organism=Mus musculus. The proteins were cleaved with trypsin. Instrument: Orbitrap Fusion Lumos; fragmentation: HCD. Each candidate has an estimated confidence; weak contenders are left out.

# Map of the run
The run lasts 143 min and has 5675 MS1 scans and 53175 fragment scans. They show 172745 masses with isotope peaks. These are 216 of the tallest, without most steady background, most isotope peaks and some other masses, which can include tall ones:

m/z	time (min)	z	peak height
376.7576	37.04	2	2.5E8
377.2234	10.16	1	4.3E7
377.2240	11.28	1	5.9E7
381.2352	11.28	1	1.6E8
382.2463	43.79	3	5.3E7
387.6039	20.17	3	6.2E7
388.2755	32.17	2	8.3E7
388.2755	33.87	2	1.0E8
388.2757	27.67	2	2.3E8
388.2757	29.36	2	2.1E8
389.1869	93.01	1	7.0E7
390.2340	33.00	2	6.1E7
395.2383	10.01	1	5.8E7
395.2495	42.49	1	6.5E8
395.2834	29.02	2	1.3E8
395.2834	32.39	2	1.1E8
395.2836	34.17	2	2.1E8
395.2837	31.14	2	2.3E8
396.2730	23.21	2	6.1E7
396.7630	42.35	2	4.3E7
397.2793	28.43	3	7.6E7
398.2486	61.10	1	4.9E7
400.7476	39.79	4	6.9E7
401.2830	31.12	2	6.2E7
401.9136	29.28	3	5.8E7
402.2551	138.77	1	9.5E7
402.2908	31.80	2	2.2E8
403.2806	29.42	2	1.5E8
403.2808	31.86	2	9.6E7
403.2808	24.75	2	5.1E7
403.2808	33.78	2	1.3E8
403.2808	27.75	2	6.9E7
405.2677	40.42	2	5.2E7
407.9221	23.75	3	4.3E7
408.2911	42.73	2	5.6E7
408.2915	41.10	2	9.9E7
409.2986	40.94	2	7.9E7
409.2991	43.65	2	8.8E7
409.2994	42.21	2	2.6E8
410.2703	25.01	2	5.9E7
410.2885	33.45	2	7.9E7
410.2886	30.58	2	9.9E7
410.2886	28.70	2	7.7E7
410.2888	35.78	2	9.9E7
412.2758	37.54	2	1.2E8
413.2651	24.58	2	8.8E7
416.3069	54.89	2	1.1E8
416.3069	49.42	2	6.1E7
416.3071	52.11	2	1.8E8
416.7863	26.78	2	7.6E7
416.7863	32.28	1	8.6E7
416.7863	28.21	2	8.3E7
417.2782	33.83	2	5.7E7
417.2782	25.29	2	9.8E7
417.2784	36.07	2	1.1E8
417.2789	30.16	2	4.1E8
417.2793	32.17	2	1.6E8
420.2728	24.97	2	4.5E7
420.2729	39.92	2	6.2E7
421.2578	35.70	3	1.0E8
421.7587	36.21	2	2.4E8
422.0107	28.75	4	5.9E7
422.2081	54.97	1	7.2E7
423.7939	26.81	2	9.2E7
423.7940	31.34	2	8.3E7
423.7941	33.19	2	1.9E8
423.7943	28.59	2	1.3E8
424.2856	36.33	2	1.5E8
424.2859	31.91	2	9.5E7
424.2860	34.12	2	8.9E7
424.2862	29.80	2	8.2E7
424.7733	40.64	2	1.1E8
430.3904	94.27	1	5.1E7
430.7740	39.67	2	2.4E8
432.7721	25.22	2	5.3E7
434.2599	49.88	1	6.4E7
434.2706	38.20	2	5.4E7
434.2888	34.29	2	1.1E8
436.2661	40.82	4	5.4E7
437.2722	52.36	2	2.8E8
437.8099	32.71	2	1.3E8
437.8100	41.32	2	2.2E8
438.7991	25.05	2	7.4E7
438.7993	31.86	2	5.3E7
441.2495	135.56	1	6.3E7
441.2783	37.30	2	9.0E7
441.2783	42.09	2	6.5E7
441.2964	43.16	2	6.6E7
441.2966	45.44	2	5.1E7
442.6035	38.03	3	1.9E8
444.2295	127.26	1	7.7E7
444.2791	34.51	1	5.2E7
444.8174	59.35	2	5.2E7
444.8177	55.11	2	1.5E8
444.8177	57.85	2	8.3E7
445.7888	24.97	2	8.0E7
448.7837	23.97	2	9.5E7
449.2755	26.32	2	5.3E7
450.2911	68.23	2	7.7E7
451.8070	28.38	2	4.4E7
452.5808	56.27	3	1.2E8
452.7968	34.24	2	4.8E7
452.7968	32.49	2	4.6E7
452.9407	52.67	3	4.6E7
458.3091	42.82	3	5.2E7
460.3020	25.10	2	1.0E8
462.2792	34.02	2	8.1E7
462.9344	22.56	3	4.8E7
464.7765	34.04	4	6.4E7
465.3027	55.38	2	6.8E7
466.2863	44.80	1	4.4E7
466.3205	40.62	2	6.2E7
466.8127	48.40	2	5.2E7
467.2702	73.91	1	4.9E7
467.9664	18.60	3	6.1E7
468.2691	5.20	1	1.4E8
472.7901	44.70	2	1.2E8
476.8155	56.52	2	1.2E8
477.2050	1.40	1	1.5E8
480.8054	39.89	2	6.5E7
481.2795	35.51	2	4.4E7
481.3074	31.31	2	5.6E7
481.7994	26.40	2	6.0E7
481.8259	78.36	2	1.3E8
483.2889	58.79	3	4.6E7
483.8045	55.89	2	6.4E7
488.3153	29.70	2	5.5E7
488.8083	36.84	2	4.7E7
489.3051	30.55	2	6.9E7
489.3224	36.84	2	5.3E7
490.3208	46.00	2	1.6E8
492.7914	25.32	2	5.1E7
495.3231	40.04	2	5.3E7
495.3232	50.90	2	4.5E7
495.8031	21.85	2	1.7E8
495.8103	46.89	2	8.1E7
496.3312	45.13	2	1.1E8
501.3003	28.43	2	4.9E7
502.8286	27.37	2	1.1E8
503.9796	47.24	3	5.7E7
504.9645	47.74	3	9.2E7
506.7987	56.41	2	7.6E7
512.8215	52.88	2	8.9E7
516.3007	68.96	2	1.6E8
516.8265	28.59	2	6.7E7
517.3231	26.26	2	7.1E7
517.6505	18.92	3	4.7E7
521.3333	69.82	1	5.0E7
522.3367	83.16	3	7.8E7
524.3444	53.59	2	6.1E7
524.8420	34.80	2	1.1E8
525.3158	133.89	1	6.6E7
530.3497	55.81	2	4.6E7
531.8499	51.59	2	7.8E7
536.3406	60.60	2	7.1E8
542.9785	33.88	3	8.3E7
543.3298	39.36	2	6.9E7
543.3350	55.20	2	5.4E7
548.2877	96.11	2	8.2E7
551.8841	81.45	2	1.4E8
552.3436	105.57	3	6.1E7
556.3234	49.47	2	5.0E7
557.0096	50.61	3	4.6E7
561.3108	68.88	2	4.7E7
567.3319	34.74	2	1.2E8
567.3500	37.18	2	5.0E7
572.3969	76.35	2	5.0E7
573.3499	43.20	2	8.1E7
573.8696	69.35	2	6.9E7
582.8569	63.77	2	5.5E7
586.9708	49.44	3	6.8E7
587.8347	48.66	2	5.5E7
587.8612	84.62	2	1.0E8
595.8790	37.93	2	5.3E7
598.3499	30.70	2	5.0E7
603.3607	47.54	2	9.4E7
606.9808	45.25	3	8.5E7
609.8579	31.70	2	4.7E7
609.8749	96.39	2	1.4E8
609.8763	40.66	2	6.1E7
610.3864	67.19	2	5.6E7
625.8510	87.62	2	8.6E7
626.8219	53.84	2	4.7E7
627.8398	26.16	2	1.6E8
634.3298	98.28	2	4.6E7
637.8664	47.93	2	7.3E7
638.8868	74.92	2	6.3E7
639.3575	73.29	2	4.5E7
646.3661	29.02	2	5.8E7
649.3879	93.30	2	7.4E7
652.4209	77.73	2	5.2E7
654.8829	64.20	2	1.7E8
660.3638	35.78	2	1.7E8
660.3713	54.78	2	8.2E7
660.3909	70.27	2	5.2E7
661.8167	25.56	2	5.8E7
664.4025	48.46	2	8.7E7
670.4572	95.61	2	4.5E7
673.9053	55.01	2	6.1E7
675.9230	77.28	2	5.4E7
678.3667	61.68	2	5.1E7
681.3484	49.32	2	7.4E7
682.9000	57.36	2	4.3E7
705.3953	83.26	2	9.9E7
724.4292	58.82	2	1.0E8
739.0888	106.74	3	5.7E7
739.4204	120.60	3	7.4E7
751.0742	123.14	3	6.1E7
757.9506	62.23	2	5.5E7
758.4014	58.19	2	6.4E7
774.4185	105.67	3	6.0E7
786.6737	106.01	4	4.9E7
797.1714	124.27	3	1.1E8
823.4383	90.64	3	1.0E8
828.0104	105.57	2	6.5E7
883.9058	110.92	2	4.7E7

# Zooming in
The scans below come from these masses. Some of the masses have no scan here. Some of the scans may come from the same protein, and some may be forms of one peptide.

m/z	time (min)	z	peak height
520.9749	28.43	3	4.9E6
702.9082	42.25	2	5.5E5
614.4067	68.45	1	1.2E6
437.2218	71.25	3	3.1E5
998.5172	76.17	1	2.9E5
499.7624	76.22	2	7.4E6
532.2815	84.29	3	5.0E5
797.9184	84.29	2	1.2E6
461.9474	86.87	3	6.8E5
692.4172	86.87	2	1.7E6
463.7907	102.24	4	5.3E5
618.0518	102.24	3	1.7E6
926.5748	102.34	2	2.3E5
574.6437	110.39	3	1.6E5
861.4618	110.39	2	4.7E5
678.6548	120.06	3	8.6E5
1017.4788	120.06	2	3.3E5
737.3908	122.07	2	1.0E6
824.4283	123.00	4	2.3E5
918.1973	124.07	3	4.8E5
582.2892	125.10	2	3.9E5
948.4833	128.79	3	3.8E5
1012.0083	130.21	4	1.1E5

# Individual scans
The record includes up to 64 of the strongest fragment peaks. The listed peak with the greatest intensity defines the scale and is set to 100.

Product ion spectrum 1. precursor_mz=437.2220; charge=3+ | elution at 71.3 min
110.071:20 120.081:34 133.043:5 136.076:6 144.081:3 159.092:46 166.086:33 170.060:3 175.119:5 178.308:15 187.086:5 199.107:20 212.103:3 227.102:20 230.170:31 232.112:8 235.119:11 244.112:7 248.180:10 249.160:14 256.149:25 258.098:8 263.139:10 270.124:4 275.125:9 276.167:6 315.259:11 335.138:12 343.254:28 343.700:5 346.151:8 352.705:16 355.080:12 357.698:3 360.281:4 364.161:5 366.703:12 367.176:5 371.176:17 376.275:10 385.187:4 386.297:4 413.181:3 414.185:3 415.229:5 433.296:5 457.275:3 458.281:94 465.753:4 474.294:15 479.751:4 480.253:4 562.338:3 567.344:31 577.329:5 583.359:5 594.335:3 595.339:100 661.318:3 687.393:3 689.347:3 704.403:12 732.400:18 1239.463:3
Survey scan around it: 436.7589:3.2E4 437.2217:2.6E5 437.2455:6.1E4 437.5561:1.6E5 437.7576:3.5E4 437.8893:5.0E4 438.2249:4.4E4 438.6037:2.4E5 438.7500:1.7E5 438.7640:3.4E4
Fragment assignments: 110.071 is H immonium, 120.081 is F immonium, 159.092 is W immonium, 166.086 is y1, 199.107 is internal-PE-CO, 227.102 is internal-PE, 230.170 is cleaved tag, 235.119 is internal-HP, 275.125 is internal-HH, 315.259 is a1, 343.254 is b1, 346.151 is internal-HPE-H2O, 357.698 is b4-H2O++, 364.161 is internal-HPE, 366.703 is b4++, 413.181 is internal-PEW, 415.229 is b5++, 458.281 is b2, 479.751 is b6++, 480.253 is b6++ iso1, 567.344 is a3, 577.329 is b3-H2O, 595.339 is b3, 704.403 is a4, 732.400 is b4
ID: [+229.1629]-LDHHPEWF (very high, 99%)

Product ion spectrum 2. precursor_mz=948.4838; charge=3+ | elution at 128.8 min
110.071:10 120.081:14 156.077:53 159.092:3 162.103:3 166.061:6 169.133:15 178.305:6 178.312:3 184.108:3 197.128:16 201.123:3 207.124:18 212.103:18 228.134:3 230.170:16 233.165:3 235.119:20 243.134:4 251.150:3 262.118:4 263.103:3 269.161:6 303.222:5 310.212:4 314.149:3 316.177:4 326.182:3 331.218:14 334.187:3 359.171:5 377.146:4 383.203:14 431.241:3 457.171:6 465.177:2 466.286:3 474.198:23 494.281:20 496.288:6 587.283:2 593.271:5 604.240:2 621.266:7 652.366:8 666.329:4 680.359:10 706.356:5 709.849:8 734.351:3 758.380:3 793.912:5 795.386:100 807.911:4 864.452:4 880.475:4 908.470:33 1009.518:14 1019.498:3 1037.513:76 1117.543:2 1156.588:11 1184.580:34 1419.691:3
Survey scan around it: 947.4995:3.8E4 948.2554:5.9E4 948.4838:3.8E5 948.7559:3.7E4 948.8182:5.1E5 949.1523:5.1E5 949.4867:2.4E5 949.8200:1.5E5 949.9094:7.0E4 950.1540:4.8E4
Fragment assignments: 110.071 is H immonium, 120.081 is F immonium, 156.077 is y1, 159.092 is W immonium, 169.133 is internal-PV-CO, 184.108 is internal-PN-CO, 197.128 is internal-PV, 207.124 is internal-PH-CO, 212.103 is internal-PN, 228.134 is internal-IGG, 230.170 is cleaved tag, 235.119 is internal-PH, 243.134 is internal-LE, 251.150 is y2-H2O, 262.118 is internal-NF, 263.103 is internal-FD, 269.161 is y2, 303.222 is a1, 310.212 is internal-PVL, 326.182 is y3, 331.218 is b1, 334.187 is internal-HPV, 359.171 is internal-PNF, 377.146 is internal-NFD, 383.203 is y4, 431.241 is internal-PHPV, 465.177 is internal-YWD, 466.286 is a2, 474.198 is internal-PNFD, 494.281 is b2, 496.288 is y5, 621.266 is internal-PNFDF, 652.366 is a3, 680.359 is b3, 709.849 is b9++, 734.351 is internal-PNFDFI, 758.380 is y7, 795.386 is b4, 807.911 is b11++, 864.452 is b12++, 880.475 is a5, 908.470 is b5, 1009.518 is a6, 1019.498 is y9, 1037.513 is b6, 1156.588 is a7, 1184.580 is b7
ID: [+229.1629]-TYWDLEFPHPVLPNFDFIGGLH (very high, 99%)

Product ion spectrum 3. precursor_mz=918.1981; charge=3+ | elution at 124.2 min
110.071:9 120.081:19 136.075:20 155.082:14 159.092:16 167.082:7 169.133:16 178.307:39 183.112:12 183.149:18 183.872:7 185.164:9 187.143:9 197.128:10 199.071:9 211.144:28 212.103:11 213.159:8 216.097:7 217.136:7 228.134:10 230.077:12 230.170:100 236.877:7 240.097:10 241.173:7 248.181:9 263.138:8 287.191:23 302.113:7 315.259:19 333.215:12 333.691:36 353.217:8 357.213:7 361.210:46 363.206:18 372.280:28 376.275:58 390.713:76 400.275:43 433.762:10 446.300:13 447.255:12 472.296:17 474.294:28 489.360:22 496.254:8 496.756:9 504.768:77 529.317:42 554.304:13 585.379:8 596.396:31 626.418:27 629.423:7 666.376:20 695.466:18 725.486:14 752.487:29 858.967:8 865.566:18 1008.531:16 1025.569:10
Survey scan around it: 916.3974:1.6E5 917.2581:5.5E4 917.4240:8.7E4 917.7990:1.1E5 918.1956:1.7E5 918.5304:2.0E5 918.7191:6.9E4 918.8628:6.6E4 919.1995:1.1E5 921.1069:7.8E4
Fragment assignments: 110.071 is H immonium, 120.081 is F immonium, 136.075 is Y immonium, 230.170 is cleaved tag, 287.191 is b1, 353.217 is internal-PVVG, 372.280 is a2, 376.275 is y1, 400.275 is b2, 489.360 is y2, 596.396 is b4, 626.418 is y3, 695.466 is b5, 725.486 is y4, 752.487 is b6, 865.566 is b7
ID: [+229.1629]-GIPVVGIPLFGDQYDNIVHLK[+229.1629] (very high, 99%)

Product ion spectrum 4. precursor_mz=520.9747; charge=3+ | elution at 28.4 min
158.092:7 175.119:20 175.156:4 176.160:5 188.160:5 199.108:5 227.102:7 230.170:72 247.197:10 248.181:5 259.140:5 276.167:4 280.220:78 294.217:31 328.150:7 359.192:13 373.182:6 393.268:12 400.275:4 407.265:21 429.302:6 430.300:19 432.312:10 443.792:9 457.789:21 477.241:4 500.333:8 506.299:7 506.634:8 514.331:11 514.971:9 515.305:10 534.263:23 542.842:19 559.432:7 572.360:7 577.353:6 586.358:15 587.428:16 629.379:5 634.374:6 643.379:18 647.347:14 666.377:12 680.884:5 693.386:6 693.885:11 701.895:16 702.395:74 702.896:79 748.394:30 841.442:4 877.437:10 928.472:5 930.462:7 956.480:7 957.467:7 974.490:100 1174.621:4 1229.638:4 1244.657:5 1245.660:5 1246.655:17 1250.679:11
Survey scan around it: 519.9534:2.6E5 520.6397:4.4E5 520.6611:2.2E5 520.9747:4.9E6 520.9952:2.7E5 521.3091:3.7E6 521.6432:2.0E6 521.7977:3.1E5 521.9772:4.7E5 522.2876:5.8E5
Fragment assignments: 158.092 is y1-NH3, 175.119 is y1, 199.108 is internal-PE-CO, 227.102 is internal-PE, 230.170 is cleaved tag, 259.140 is y2-NH3, 276.167 is y2, 294.217 is b1++, 328.150 is internal-PET, 359.192 is internal-TLGS, 373.182 is y3-NH3, 407.265 is b3++, 457.789 is b4++, 477.241 is y4, 514.331 is b5++, 514.971 is prec-H2O+++, 515.305 is prec-NH3+++, 534.263 is y5, 542.842 is b6++, 559.432 is a1, 577.353 is b7-H2O++, 586.358 is b7++, 587.428 is b1, 634.374 is b8-H2O++, 643.379 is b8++, 647.347 is y6, 748.394 is y7, 877.437 is y8, 956.480 is y9-H2O, 957.467 is y9-NH3, 974.490 is y9
ID: [+229.1629]-K[+229.1629]PETLGSNTR (very high, 99%)

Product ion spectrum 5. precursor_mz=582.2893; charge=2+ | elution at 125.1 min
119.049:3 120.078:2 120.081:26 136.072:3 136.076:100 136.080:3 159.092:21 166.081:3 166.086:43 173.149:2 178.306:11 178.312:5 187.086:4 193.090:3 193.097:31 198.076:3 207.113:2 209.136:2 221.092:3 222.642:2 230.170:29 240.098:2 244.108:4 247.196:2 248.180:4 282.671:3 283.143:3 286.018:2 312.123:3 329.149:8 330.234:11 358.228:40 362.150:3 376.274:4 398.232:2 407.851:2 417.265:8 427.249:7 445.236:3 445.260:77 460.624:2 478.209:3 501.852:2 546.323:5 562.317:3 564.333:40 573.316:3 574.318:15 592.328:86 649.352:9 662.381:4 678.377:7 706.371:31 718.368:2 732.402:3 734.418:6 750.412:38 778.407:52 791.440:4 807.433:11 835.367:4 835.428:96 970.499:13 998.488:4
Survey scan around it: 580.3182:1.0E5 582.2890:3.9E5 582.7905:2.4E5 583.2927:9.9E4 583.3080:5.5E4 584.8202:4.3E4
Fragment assignments: 120.081 is F immonium, 136.076 is Y immonium, 159.092 is W immonium, 166.086 is y1, 193.097 is internal-GY-CO, 221.092 is internal-GY, 230.170 is cleaved tag, 244.108 is internal-WG, 329.149 is y2, 330.234 is a1, 358.228 is b1, 417.265 is a2, 427.249 is b2-H2O, 445.260 is b2, 478.209 is internal-SFWG, 564.333 is a3, 574.318 is b3-H2O, 592.328 is b3, 750.412 is a4, 778.407 is b4, 807.433 is a5, 835.428 is b5, 970.499 is a6, 998.488 is b6
ID: [+229.1629]-QSFWGYF (very high, 98%)

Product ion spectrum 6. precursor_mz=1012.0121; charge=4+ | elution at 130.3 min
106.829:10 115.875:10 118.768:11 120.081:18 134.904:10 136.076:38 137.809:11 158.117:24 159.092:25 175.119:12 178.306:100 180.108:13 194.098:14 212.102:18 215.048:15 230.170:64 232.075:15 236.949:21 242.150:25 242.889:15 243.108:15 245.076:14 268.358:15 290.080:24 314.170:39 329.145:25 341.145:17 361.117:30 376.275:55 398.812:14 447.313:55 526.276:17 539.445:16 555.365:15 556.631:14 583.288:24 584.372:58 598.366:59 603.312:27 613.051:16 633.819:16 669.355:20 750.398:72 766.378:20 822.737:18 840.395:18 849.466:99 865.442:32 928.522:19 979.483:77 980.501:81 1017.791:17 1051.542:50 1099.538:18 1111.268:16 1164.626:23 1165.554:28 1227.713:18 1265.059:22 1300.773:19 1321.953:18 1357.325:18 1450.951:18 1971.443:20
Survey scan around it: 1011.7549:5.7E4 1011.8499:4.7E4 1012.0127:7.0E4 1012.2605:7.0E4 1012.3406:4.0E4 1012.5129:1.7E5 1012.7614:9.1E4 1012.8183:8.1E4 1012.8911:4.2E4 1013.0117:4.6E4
Fragment assignments: 120.081 is F immonium, 136.076 is Y immonium, 230.170 is cleaved tag, 329.145 is internal-QEA, 361.117 is internal-EAC[+57.0215], 376.275 is y1, 447.313 is y2, 584.372 is y3, 750.398 is b5, 849.466 is b6, 928.522 is y6, 980.501 is b7, 1051.542 is b8, 1164.626 is b9
ID: [+229.1629]-FQSSAVMALQEAC[+57.0215]EAYLVGLFEDTNLC[+57.0215]AIHAK[+229.1629] (high, 90%)

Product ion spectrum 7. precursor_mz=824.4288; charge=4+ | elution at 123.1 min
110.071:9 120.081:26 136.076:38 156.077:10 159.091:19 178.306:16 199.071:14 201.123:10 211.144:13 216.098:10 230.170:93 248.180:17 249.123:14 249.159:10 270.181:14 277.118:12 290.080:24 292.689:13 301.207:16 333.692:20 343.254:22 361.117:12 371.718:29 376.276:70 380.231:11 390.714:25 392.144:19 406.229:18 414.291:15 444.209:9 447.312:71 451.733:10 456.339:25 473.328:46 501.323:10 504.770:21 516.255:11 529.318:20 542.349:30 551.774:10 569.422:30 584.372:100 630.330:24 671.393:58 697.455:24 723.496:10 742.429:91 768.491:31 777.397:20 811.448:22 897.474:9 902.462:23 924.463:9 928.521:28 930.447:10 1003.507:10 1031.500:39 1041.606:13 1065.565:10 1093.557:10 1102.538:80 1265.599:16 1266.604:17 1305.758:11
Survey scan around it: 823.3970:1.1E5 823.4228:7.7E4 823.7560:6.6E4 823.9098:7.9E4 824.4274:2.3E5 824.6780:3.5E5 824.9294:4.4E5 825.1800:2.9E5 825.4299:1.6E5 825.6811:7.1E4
Against scan 6, this peptide measures about 750.33 Da lighter. Recurring here: scan 6's y1, y2, y3 and y6. Moved by the same mass: that scan's b8 to 301.207 (b1 here), b9 to 414.291 (b2 here).
Fragment assignments: 110.071 is H immonium, 120.081 is F immonium, 136.076 is Y immonium, 216.098 is internal-TN, 230.170 is cleaved tag, 249.123 is internal-FE-CO, 270.181 is internal-LVG, 277.118 is internal-FE, 290.080 is internal-C[+57.0215]E, 292.689 is y3++, 301.207 is b1, 361.117 is internal-EAC[+57.0215], 376.276 is y1, 392.144 is internal-FED, 414.291 is b2, 444.209 is internal-DTNL, 447.312 is y2, 542.349 is b3, 584.372 is y3, 671.393 is b4, 697.455 is y4, 742.429 is b5, 768.491 is y5, 902.462 is b6, 928.521 is y6, 1003.507 is a7, 1031.500 is b7, 1041.606 is y7, 1102.538 is b8, 1265.599 is b9, 1266.604 is b9 iso1
ID: [+229.1629]-ALQEAC[+57.0215]EAYLVGLFEDTNLC[+57.0215]AIHAK[+229.1629] (very high, 99%)

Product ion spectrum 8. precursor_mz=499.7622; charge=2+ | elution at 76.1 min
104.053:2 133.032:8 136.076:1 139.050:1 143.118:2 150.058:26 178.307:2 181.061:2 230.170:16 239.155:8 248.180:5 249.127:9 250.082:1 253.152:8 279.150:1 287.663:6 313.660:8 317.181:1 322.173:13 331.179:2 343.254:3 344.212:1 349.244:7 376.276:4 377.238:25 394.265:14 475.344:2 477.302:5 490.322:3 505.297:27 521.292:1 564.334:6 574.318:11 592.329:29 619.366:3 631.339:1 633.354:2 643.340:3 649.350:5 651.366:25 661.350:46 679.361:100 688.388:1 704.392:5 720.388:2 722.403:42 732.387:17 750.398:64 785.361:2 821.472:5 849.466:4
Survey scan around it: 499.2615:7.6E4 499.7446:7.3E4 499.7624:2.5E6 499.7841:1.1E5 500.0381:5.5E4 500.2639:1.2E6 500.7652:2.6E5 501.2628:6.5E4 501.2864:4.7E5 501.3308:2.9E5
Fragment assignments: 104.053 is M immonium, 150.058 is y1, 230.170 is cleaved tag, 249.127 is y2, 349.244 is a1, 377.238 is b1, 477.302 is a2, 505.297 is b2, 564.334 is a3, 574.318 is b3-H2O, 592.329 is b3, 651.366 is a4, 661.350 is b4-H2O, 679.361 is b4, 722.403 is a5, 732.387 is b5-H2O, 750.398 is b5, 821.472 is a6, 849.466 is b6
ID: [+229.1629]-FQSSAVM (very high, 99%)

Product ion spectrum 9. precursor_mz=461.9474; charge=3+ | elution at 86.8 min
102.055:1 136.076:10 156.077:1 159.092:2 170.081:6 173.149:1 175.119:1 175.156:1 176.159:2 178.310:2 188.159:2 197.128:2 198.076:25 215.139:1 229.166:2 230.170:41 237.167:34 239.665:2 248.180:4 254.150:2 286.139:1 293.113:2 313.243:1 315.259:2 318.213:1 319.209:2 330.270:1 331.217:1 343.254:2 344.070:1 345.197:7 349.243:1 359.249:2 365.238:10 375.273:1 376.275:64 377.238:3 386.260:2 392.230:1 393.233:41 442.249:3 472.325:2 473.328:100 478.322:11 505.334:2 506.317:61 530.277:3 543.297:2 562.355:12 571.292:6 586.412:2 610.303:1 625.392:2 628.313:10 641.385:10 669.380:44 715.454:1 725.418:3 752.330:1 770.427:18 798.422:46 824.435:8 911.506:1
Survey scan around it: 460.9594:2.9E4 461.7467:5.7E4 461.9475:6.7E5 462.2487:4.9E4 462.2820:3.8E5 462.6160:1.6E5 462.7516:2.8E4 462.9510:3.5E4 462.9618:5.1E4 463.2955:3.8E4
Fragment assignments: 102.055 is E immonium, 136.076 is Y immonium, 230.170 is cleaved tag, 237.167 is y2++, 293.113 is internal-YE, 359.249 is y1-NH3, 365.238 is a1, 376.275 is y1, 393.233 is b1, 473.328 is y2, 478.322 is a2, 506.317 is b2, 586.412 is y3, 641.385 is a3, 669.380 is b3, 715.454 is y4, 770.427 is a4, 798.422 is b4, 911.506 is b5
ID: [+229.1629]-YIYELPK[+229.1629] (very high, 99%)

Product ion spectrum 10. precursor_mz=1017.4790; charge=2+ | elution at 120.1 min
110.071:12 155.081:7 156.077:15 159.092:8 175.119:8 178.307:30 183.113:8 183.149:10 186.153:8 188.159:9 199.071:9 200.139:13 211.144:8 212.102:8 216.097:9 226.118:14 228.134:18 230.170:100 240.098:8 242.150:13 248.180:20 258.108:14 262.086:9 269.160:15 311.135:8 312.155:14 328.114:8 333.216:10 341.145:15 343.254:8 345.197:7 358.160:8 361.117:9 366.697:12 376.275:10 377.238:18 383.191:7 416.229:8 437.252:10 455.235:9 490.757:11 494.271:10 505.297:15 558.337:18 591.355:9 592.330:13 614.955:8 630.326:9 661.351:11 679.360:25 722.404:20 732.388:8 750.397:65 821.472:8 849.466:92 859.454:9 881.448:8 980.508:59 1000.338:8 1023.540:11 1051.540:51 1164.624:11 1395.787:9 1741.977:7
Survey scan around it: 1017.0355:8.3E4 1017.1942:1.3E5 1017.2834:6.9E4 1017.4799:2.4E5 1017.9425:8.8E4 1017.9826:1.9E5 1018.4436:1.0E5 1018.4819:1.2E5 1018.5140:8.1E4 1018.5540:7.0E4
Against scan 8, the neutral mass is about 1035.43 Da heavier. Recurring here: scan 8's b1, b2, b3, b4, b5 and b6.
Fragment assignments: 230.170 is cleaved tag, 361.117 is internal-EAC[+57.0215], 377.238 is b1, 505.297 is b2, 592.330 is b3, 661.351 is b4-H2O, 679.360 is b4, 722.404 is a5, 732.388 is b5-H2O, 750.397 is b5, 821.472 is a6, 849.466 is b6, 980.508 is b7, 1051.540 is b8, 1164.624 is b9
ID: [+229.1629]-FQSSAVMALQEAC[+57.0215]EAY (very high, 99%)

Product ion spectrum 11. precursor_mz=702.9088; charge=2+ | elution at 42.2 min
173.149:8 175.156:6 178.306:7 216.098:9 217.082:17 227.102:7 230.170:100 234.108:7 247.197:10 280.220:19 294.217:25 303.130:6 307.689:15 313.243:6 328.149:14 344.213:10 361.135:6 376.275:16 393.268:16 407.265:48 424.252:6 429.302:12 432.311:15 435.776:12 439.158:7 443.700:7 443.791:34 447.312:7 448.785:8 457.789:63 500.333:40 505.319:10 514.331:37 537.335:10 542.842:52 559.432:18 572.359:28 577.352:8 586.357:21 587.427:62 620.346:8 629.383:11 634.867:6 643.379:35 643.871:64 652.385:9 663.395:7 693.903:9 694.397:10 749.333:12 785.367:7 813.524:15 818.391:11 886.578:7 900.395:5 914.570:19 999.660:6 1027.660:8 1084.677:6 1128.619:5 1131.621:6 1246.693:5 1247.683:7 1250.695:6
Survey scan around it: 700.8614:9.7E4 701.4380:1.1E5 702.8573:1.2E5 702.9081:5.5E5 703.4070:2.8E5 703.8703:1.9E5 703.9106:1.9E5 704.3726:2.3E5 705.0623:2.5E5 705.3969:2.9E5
Compared with scan 4, this peptide measures about 156.10 Da lighter. Recurring here: scan 4's b1, b4++, b5++, b6++, b7++ and b8++. Moved by the same mass: scan 4's y9 to 818.391 (y8 here).
Fragment assignments: 216.098 is y2-H2O, 217.082 is y2-NH3, 227.102 is internal-PE, 230.170 is cleaved tag, 234.108 is y2, 303.130 is y3-H2O, 328.149 is internal-PET, 361.135 is y4-NH3, 448.785 is b4-H2O++, 457.789 is b4++, 514.331 is b5++, 542.842 is b6++, 559.432 is a1, 577.352 is b7-H2O++, 586.357 is b7++, 587.427 is b1, 634.867 is b8-NH3++, 643.379 is b8++, 693.903 is prec-H2O++, 694.397 is prec-NH3++, 813.524 is b3, 818.391 is y8, 886.578 is a4, 914.570 is b4, 999.660 is a5, 1027.660 is b5, 1084.677 is b6
ID: [+229.1629]-K[+229.1629]PETLGSNT (very high, 99%)

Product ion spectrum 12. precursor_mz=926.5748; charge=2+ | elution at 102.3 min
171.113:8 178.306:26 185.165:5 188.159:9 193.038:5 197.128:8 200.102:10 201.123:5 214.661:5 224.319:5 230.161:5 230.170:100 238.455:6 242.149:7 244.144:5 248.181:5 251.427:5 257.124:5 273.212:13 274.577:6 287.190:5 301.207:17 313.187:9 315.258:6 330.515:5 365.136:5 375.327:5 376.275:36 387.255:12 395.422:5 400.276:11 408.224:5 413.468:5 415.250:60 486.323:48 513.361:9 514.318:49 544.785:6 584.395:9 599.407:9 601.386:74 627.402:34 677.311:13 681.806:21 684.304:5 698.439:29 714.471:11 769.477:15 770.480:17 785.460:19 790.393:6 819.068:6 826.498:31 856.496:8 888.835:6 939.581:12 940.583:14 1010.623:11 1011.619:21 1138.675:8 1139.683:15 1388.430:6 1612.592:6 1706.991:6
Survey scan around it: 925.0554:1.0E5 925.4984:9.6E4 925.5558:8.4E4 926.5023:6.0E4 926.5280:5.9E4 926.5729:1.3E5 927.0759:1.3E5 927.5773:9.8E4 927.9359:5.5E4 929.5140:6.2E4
Fragment assignments: 171.113 is internal-GL, 200.102 is internal-AQ, 230.170 is cleaved tag, 242.149 is internal-QI, 273.212 is a1, 301.207 is b1, 313.187 is internal-LAQ, 376.275 is y1, 387.255 is a2, 415.250 is b2, 486.323 is a3, 514.318 is b3, 599.407 is a4, 601.386 is y3, 627.402 is b4, 698.439 is b5, 714.471 is y4, 769.477 is b6, 826.498 is b7, 939.581 is b8, 1010.623 is b9, 1138.675 is b10
ID: [+229.1629]-ANVIAAGLAQIPQK[+229.1629] (very high, 99%)

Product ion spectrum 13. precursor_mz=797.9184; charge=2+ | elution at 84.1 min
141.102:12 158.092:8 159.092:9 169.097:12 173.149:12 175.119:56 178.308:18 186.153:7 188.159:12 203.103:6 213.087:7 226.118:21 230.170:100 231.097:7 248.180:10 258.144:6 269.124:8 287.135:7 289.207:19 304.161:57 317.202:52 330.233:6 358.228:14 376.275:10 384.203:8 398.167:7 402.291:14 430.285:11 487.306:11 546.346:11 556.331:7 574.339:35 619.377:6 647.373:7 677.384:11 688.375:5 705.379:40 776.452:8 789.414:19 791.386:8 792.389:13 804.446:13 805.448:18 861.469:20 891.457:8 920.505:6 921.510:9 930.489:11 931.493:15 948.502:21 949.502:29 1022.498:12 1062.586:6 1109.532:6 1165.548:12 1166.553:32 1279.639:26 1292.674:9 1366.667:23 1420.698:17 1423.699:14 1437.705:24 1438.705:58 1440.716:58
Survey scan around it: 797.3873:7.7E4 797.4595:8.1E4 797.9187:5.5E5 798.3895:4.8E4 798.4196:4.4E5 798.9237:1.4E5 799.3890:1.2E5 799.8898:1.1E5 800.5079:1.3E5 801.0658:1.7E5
Fragment assignments: 158.092 is y1-NH3, 175.119 is y1, 230.170 is cleaved tag, 258.144 is internal-LGS, 287.135 is y2-NH3, 289.207 is a1, 304.161 is y2, 317.202 is b1, 402.291 is a2, 430.285 is b2, 487.306 is b3, 546.346 is a4, 556.331 is b4-H2O, 574.339 is b4, 677.384 is a5, 705.379 is b5, 776.452 is a6, 791.386 is y7, 804.446 is b6, 861.469 is b7, 920.505 is a8, 930.489 is b8-H2O, 948.502 is b8, 1165.548 is y11
ID: [+229.1629]-SLGSMVGSITEER (very high, 99%)

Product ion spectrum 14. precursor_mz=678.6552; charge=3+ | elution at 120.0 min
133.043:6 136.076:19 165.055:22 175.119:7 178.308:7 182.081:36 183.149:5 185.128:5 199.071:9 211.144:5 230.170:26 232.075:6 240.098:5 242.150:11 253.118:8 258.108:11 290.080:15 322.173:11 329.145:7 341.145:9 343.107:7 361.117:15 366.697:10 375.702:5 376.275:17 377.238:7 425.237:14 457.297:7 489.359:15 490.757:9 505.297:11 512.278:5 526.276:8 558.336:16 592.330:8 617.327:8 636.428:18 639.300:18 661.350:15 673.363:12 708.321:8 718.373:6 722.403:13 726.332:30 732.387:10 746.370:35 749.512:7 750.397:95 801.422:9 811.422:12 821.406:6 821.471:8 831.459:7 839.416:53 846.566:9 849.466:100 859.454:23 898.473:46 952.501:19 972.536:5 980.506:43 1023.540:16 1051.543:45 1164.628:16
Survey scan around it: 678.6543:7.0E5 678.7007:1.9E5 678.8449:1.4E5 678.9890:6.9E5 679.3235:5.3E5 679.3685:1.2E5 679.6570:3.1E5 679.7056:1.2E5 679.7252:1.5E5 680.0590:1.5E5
Same neutral mass as scan 10, at another charge and at about the same time. The peaks in common include scan 10's b1, b2, b3, b5, b6, b7, b8 and b9.
Fragment assignments: 133.043 is C(cam) immonium, 136.076 is Y immonium, 182.081 is y1, 230.170 is cleaved tag, 253.118 is y2, 329.145 is internal-QEA, 343.107 is internal-EAC[+57.0215]-H2O, 361.117 is internal-EAC[+57.0215], 377.238 is b1, 505.297 is b2, 592.330 is b3, 661.350 is b4-H2O, 722.403 is a5, 732.387 is b5-H2O, 750.397 is b5, 821.471 is a6, 831.459 is b6-H2O, 849.466 is b6, 980.506 is b7, 1051.543 is b8, 1164.628 is b9
ID: [+229.1629]-FQSSAVMALQEAC[+57.0215]EAY (very high, 99%)

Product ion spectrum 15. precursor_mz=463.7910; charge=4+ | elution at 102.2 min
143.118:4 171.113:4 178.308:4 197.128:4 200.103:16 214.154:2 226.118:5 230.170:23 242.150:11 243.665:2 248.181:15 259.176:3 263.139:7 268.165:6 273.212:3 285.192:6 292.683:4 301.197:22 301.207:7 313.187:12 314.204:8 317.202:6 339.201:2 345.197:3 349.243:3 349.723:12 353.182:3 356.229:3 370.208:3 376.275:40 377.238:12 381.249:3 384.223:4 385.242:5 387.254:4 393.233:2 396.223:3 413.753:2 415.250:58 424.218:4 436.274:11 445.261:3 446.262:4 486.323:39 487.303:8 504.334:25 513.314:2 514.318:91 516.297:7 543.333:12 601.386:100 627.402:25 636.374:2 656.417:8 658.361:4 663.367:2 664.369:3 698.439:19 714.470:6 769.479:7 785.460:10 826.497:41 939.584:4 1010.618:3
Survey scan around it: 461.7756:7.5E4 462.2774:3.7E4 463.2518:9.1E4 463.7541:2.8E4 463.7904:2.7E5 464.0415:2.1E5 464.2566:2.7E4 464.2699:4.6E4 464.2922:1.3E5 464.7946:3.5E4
Same neutral mass as scan 12, at another charge and at about the same time. The peaks in common include scan 12's b5, b6, b7, b8, b9, y1, y3 and y4.
Fragment assignments: 143.118 is internal-GL-CO, 171.113 is internal-GL, 200.103 is internal-AQ, 214.154 is internal-QI-CO, 226.118 is internal-PQ, 230.170 is cleaved tag, 242.150 is internal-QI, 273.212 is a1, 292.683 is y3-NH3++, 301.197 is y3++, 301.207 is b1, 313.187 is internal-LAQ, 339.201 is internal-QIP, 370.208 is internal-GLAQ, 376.275 is y1, 387.254 is a2, 415.250 is b2, 486.323 is a3, 487.303 is y2-NH3, 504.334 is y2, 514.318 is b3, 601.386 is y3, 627.402 is b4, 698.439 is b5, 714.470 is y4, 769.479 is b6, 826.497 is b7, 939.584 is b8, 1010.618 is b9
ID: [+229.1629]-ANVIAAGLAQIPQK[+229.1629] (very high, 99%)

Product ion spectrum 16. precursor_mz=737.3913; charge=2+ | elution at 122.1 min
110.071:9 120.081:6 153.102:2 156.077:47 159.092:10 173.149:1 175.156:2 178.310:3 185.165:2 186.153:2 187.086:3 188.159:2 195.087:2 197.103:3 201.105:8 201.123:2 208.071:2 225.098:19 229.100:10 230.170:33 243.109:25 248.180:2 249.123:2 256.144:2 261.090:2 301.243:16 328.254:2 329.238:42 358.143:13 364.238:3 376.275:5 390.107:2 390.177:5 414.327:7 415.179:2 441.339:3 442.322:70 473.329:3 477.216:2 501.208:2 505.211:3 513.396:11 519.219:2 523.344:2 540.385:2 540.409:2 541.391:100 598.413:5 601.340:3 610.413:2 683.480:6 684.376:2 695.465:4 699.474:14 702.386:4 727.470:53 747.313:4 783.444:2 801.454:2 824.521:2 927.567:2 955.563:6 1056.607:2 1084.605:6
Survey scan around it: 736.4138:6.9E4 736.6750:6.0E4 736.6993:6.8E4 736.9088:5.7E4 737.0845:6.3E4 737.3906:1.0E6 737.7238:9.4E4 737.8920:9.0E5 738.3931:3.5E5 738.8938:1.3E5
Fragment assignments: 110.071 is H immonium, 120.081 is F immonium, 156.077 is y1, 159.092 is W immonium, 201.105 is internal-PM-CO, 225.098 is y2-H2O, 229.100 is internal-PM, 230.170 is cleaved tag, 243.109 is y2, 261.090 is internal-ME, 301.243 is a1, 329.238 is b1, 358.143 is internal-PME, 390.177 is y3, 414.327 is a2, 415.179 is internal-WPM, 442.322 is b2, 501.208 is y4-H2O, 505.211 is internal-PMEF, 513.396 is a3, 519.219 is y4, 541.391 is b3, 699.474 is a4, 727.470 is b4, 747.313 is y6, 824.521 is b5, 927.567 is a6, 955.563 is b6, 1056.607 is a7, 1084.605 is b7
ID: [+229.1629]-VLVWPMEFSH (very high, 99%)

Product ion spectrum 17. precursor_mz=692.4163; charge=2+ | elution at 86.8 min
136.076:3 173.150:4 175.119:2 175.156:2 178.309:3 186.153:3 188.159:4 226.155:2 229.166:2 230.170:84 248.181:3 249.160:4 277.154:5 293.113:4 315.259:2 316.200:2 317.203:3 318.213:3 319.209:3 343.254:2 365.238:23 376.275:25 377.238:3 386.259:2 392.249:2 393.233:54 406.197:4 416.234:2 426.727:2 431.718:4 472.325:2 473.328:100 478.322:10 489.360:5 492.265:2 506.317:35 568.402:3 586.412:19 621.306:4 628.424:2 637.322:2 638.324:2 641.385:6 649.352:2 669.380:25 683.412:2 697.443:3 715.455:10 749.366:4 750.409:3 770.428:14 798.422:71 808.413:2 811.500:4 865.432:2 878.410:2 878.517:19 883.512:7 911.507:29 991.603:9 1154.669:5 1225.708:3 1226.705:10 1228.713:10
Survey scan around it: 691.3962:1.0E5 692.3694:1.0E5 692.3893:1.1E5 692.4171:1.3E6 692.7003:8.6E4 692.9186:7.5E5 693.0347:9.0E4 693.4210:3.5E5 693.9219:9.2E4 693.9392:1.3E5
The same neutral mass as scan 9, in a different charge state and at about the same time. Shared peaks include that scan's b2, b3, b4, b5, y1, y2, y3 and y4.
Fragment assignments: 136.076 is Y immonium, 230.170 is cleaved tag, 249.160 is internal-IY-CO, 277.154 is internal-IY, 293.113 is internal-YE, 365.238 is a1, 376.275 is y1, 393.233 is b1, 406.197 is internal-IYE, 473.328 is y2, 478.322 is a2, 506.317 is b2, 568.402 is y3-H2O, 586.412 is y3, 641.385 is a3, 669.380 is b3, 683.412 is prec-H2O++, 697.443 is y4-H2O, 715.455 is y4, 770.428 is a4, 798.422 is b4, 878.517 is y5, 883.512 is a5, 911.507 is b5, 991.603 is y6
ID: [+229.1629]-YIYELPK[+229.1629] (very high, 99%)

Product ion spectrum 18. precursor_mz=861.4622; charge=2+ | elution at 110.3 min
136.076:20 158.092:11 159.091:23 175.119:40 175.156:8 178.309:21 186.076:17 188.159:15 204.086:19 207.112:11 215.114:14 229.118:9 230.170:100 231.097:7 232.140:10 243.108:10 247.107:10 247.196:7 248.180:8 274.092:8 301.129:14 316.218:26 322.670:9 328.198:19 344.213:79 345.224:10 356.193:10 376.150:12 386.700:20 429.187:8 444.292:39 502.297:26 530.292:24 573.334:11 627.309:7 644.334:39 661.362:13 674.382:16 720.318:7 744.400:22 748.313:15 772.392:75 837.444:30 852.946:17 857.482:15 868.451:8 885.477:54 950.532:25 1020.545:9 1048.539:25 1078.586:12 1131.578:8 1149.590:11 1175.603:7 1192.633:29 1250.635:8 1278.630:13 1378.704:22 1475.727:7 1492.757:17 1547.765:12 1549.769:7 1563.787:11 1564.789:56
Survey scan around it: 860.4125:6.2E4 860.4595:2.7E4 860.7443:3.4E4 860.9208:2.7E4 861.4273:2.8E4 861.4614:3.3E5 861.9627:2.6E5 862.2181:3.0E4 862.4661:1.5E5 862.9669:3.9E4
Fragment assignments: 136.076 is Y immonium, 158.092 is y1-NH3, 159.091 is W immonium, 175.119 is y1, 215.114 is y2-NH3, 229.118 is internal-EV, 230.170 is cleaved tag, 231.097 is internal-TE, 232.140 is y2, 243.108 is internal-NQ, 301.129 is internal-WN, 316.218 is a1, 328.198 is y3-NH3, 344.213 is b1, 345.224 is y3, 356.193 is internal-NQL, 429.187 is internal-WNQ, 444.292 is y4, 502.297 is a2, 530.292 is b2, 573.334 is y5, 627.309 is b3-NH3, 644.334 is b3, 674.382 is y6, 744.400 is a4, 772.392 is b4, 837.444 is y7, 852.946 is prec-NH3++, 857.482 is a5, 868.451 is b5-NH3, 885.477 is b5, 950.532 is y8, 1020.545 is a6, 1048.539 is b6, 1078.586 is y9, 1131.578 is b7-H2O, 1149.590 is b7, 1175.603 is y10-NH3, 1192.633 is y10, 1250.635 is a8, 1278.630 is b8, 1378.704 is y11
ID: [+229.1629]-NWNQLYTEVLGR (very high, 99%)

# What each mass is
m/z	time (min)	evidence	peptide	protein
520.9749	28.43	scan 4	[+229.1629]-K[+229.1629]PETLGSNTR	Ugt2b34
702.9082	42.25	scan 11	[+229.1629]-K[+229.1629]PETLGSNT	Ugt2b34
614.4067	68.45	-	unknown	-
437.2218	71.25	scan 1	[+229.1629]-LDHHPEWF	Pcbd1
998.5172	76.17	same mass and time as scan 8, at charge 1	[+229.1629]-FQSSAVM	H3c1 (or a close relative)
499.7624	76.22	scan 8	[+229.1629]-FQSSAVM	H3c1 (or a close relative)
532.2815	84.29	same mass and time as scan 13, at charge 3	[+229.1629]-SLGSMVGSITEER	Ugt2b34
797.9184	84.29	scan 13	[+229.1629]-SLGSMVGSITEER	Ugt2b34
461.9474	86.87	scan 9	[+229.1629]-YIYELPK[+229.1629]	Ugt2b34
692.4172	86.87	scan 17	[+229.1629]-YIYELPK[+229.1629]	Ugt2b34
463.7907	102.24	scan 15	[+229.1629]-ANVIAAGLAQIPQK[+229.1629]	Ugt2b34
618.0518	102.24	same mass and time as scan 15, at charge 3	[+229.1629]-ANVIAAGLAQIPQK[+229.1629]	Ugt2b34
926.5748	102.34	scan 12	[+229.1629]-ANVIAAGLAQIPQK[+229.1629]	Ugt2b34
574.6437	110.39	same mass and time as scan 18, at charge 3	[+229.1629]-NWNQLYTEVLGR	Ugt2b34
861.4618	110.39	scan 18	[+229.1629]-NWNQLYTEVLGR	Ugt2b34
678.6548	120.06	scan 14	[+229.1629]-FQSSAVMALQEAC[+57.0215]EAY	H3c1
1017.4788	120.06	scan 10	[+229.1629]-FQSSAVMALQEAC[+57.0215]EAY	H3c1
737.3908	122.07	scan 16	[+229.1629]-VLVWPMEFSH	Ugt2b34
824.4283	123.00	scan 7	[+229.1629]-ALQEAC[+57.0215]EAYLVGLFEDTNLC[+57.0215]AIHAK[+229.1629]	H3c1
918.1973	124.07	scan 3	[+229.1629]-GIPVVGIPLFGDQYDNIVHLK[+229.1629]	Ugt2b34
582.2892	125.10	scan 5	[+229.1629]-QSFWGYF	Ugt2b34
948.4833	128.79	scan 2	[+229.1629]-TYWDLEFPHPVLPNFDFIGGLH	Ugt2b34
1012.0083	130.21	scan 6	[+229.1629]-FQSSAVMALQEAC[+57.0215]EAYLVGLFEDTNLC[+57.0215]AIHAK[+229.1629]	H3c1

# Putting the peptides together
- Scans 2, 3, 4, 5, 9, 11, 12, 13, 15, 16, 17 and 18: 10 peptides of UDP-glucuronosyltransferase (Ugt2b34, Q8K154). These scans cover residues 28-37, 99-112, 234-245, 263-284, 311-337, 346-355 and 390-410 of its 532 residues.
- Scans 6, 7, 8, 10 and 14: 4 peptides of Histone H3.1 (H3c1, P68433). These scans cover residues 85-116 of its 136 residues. 1 of the peptides could also come from a close relative.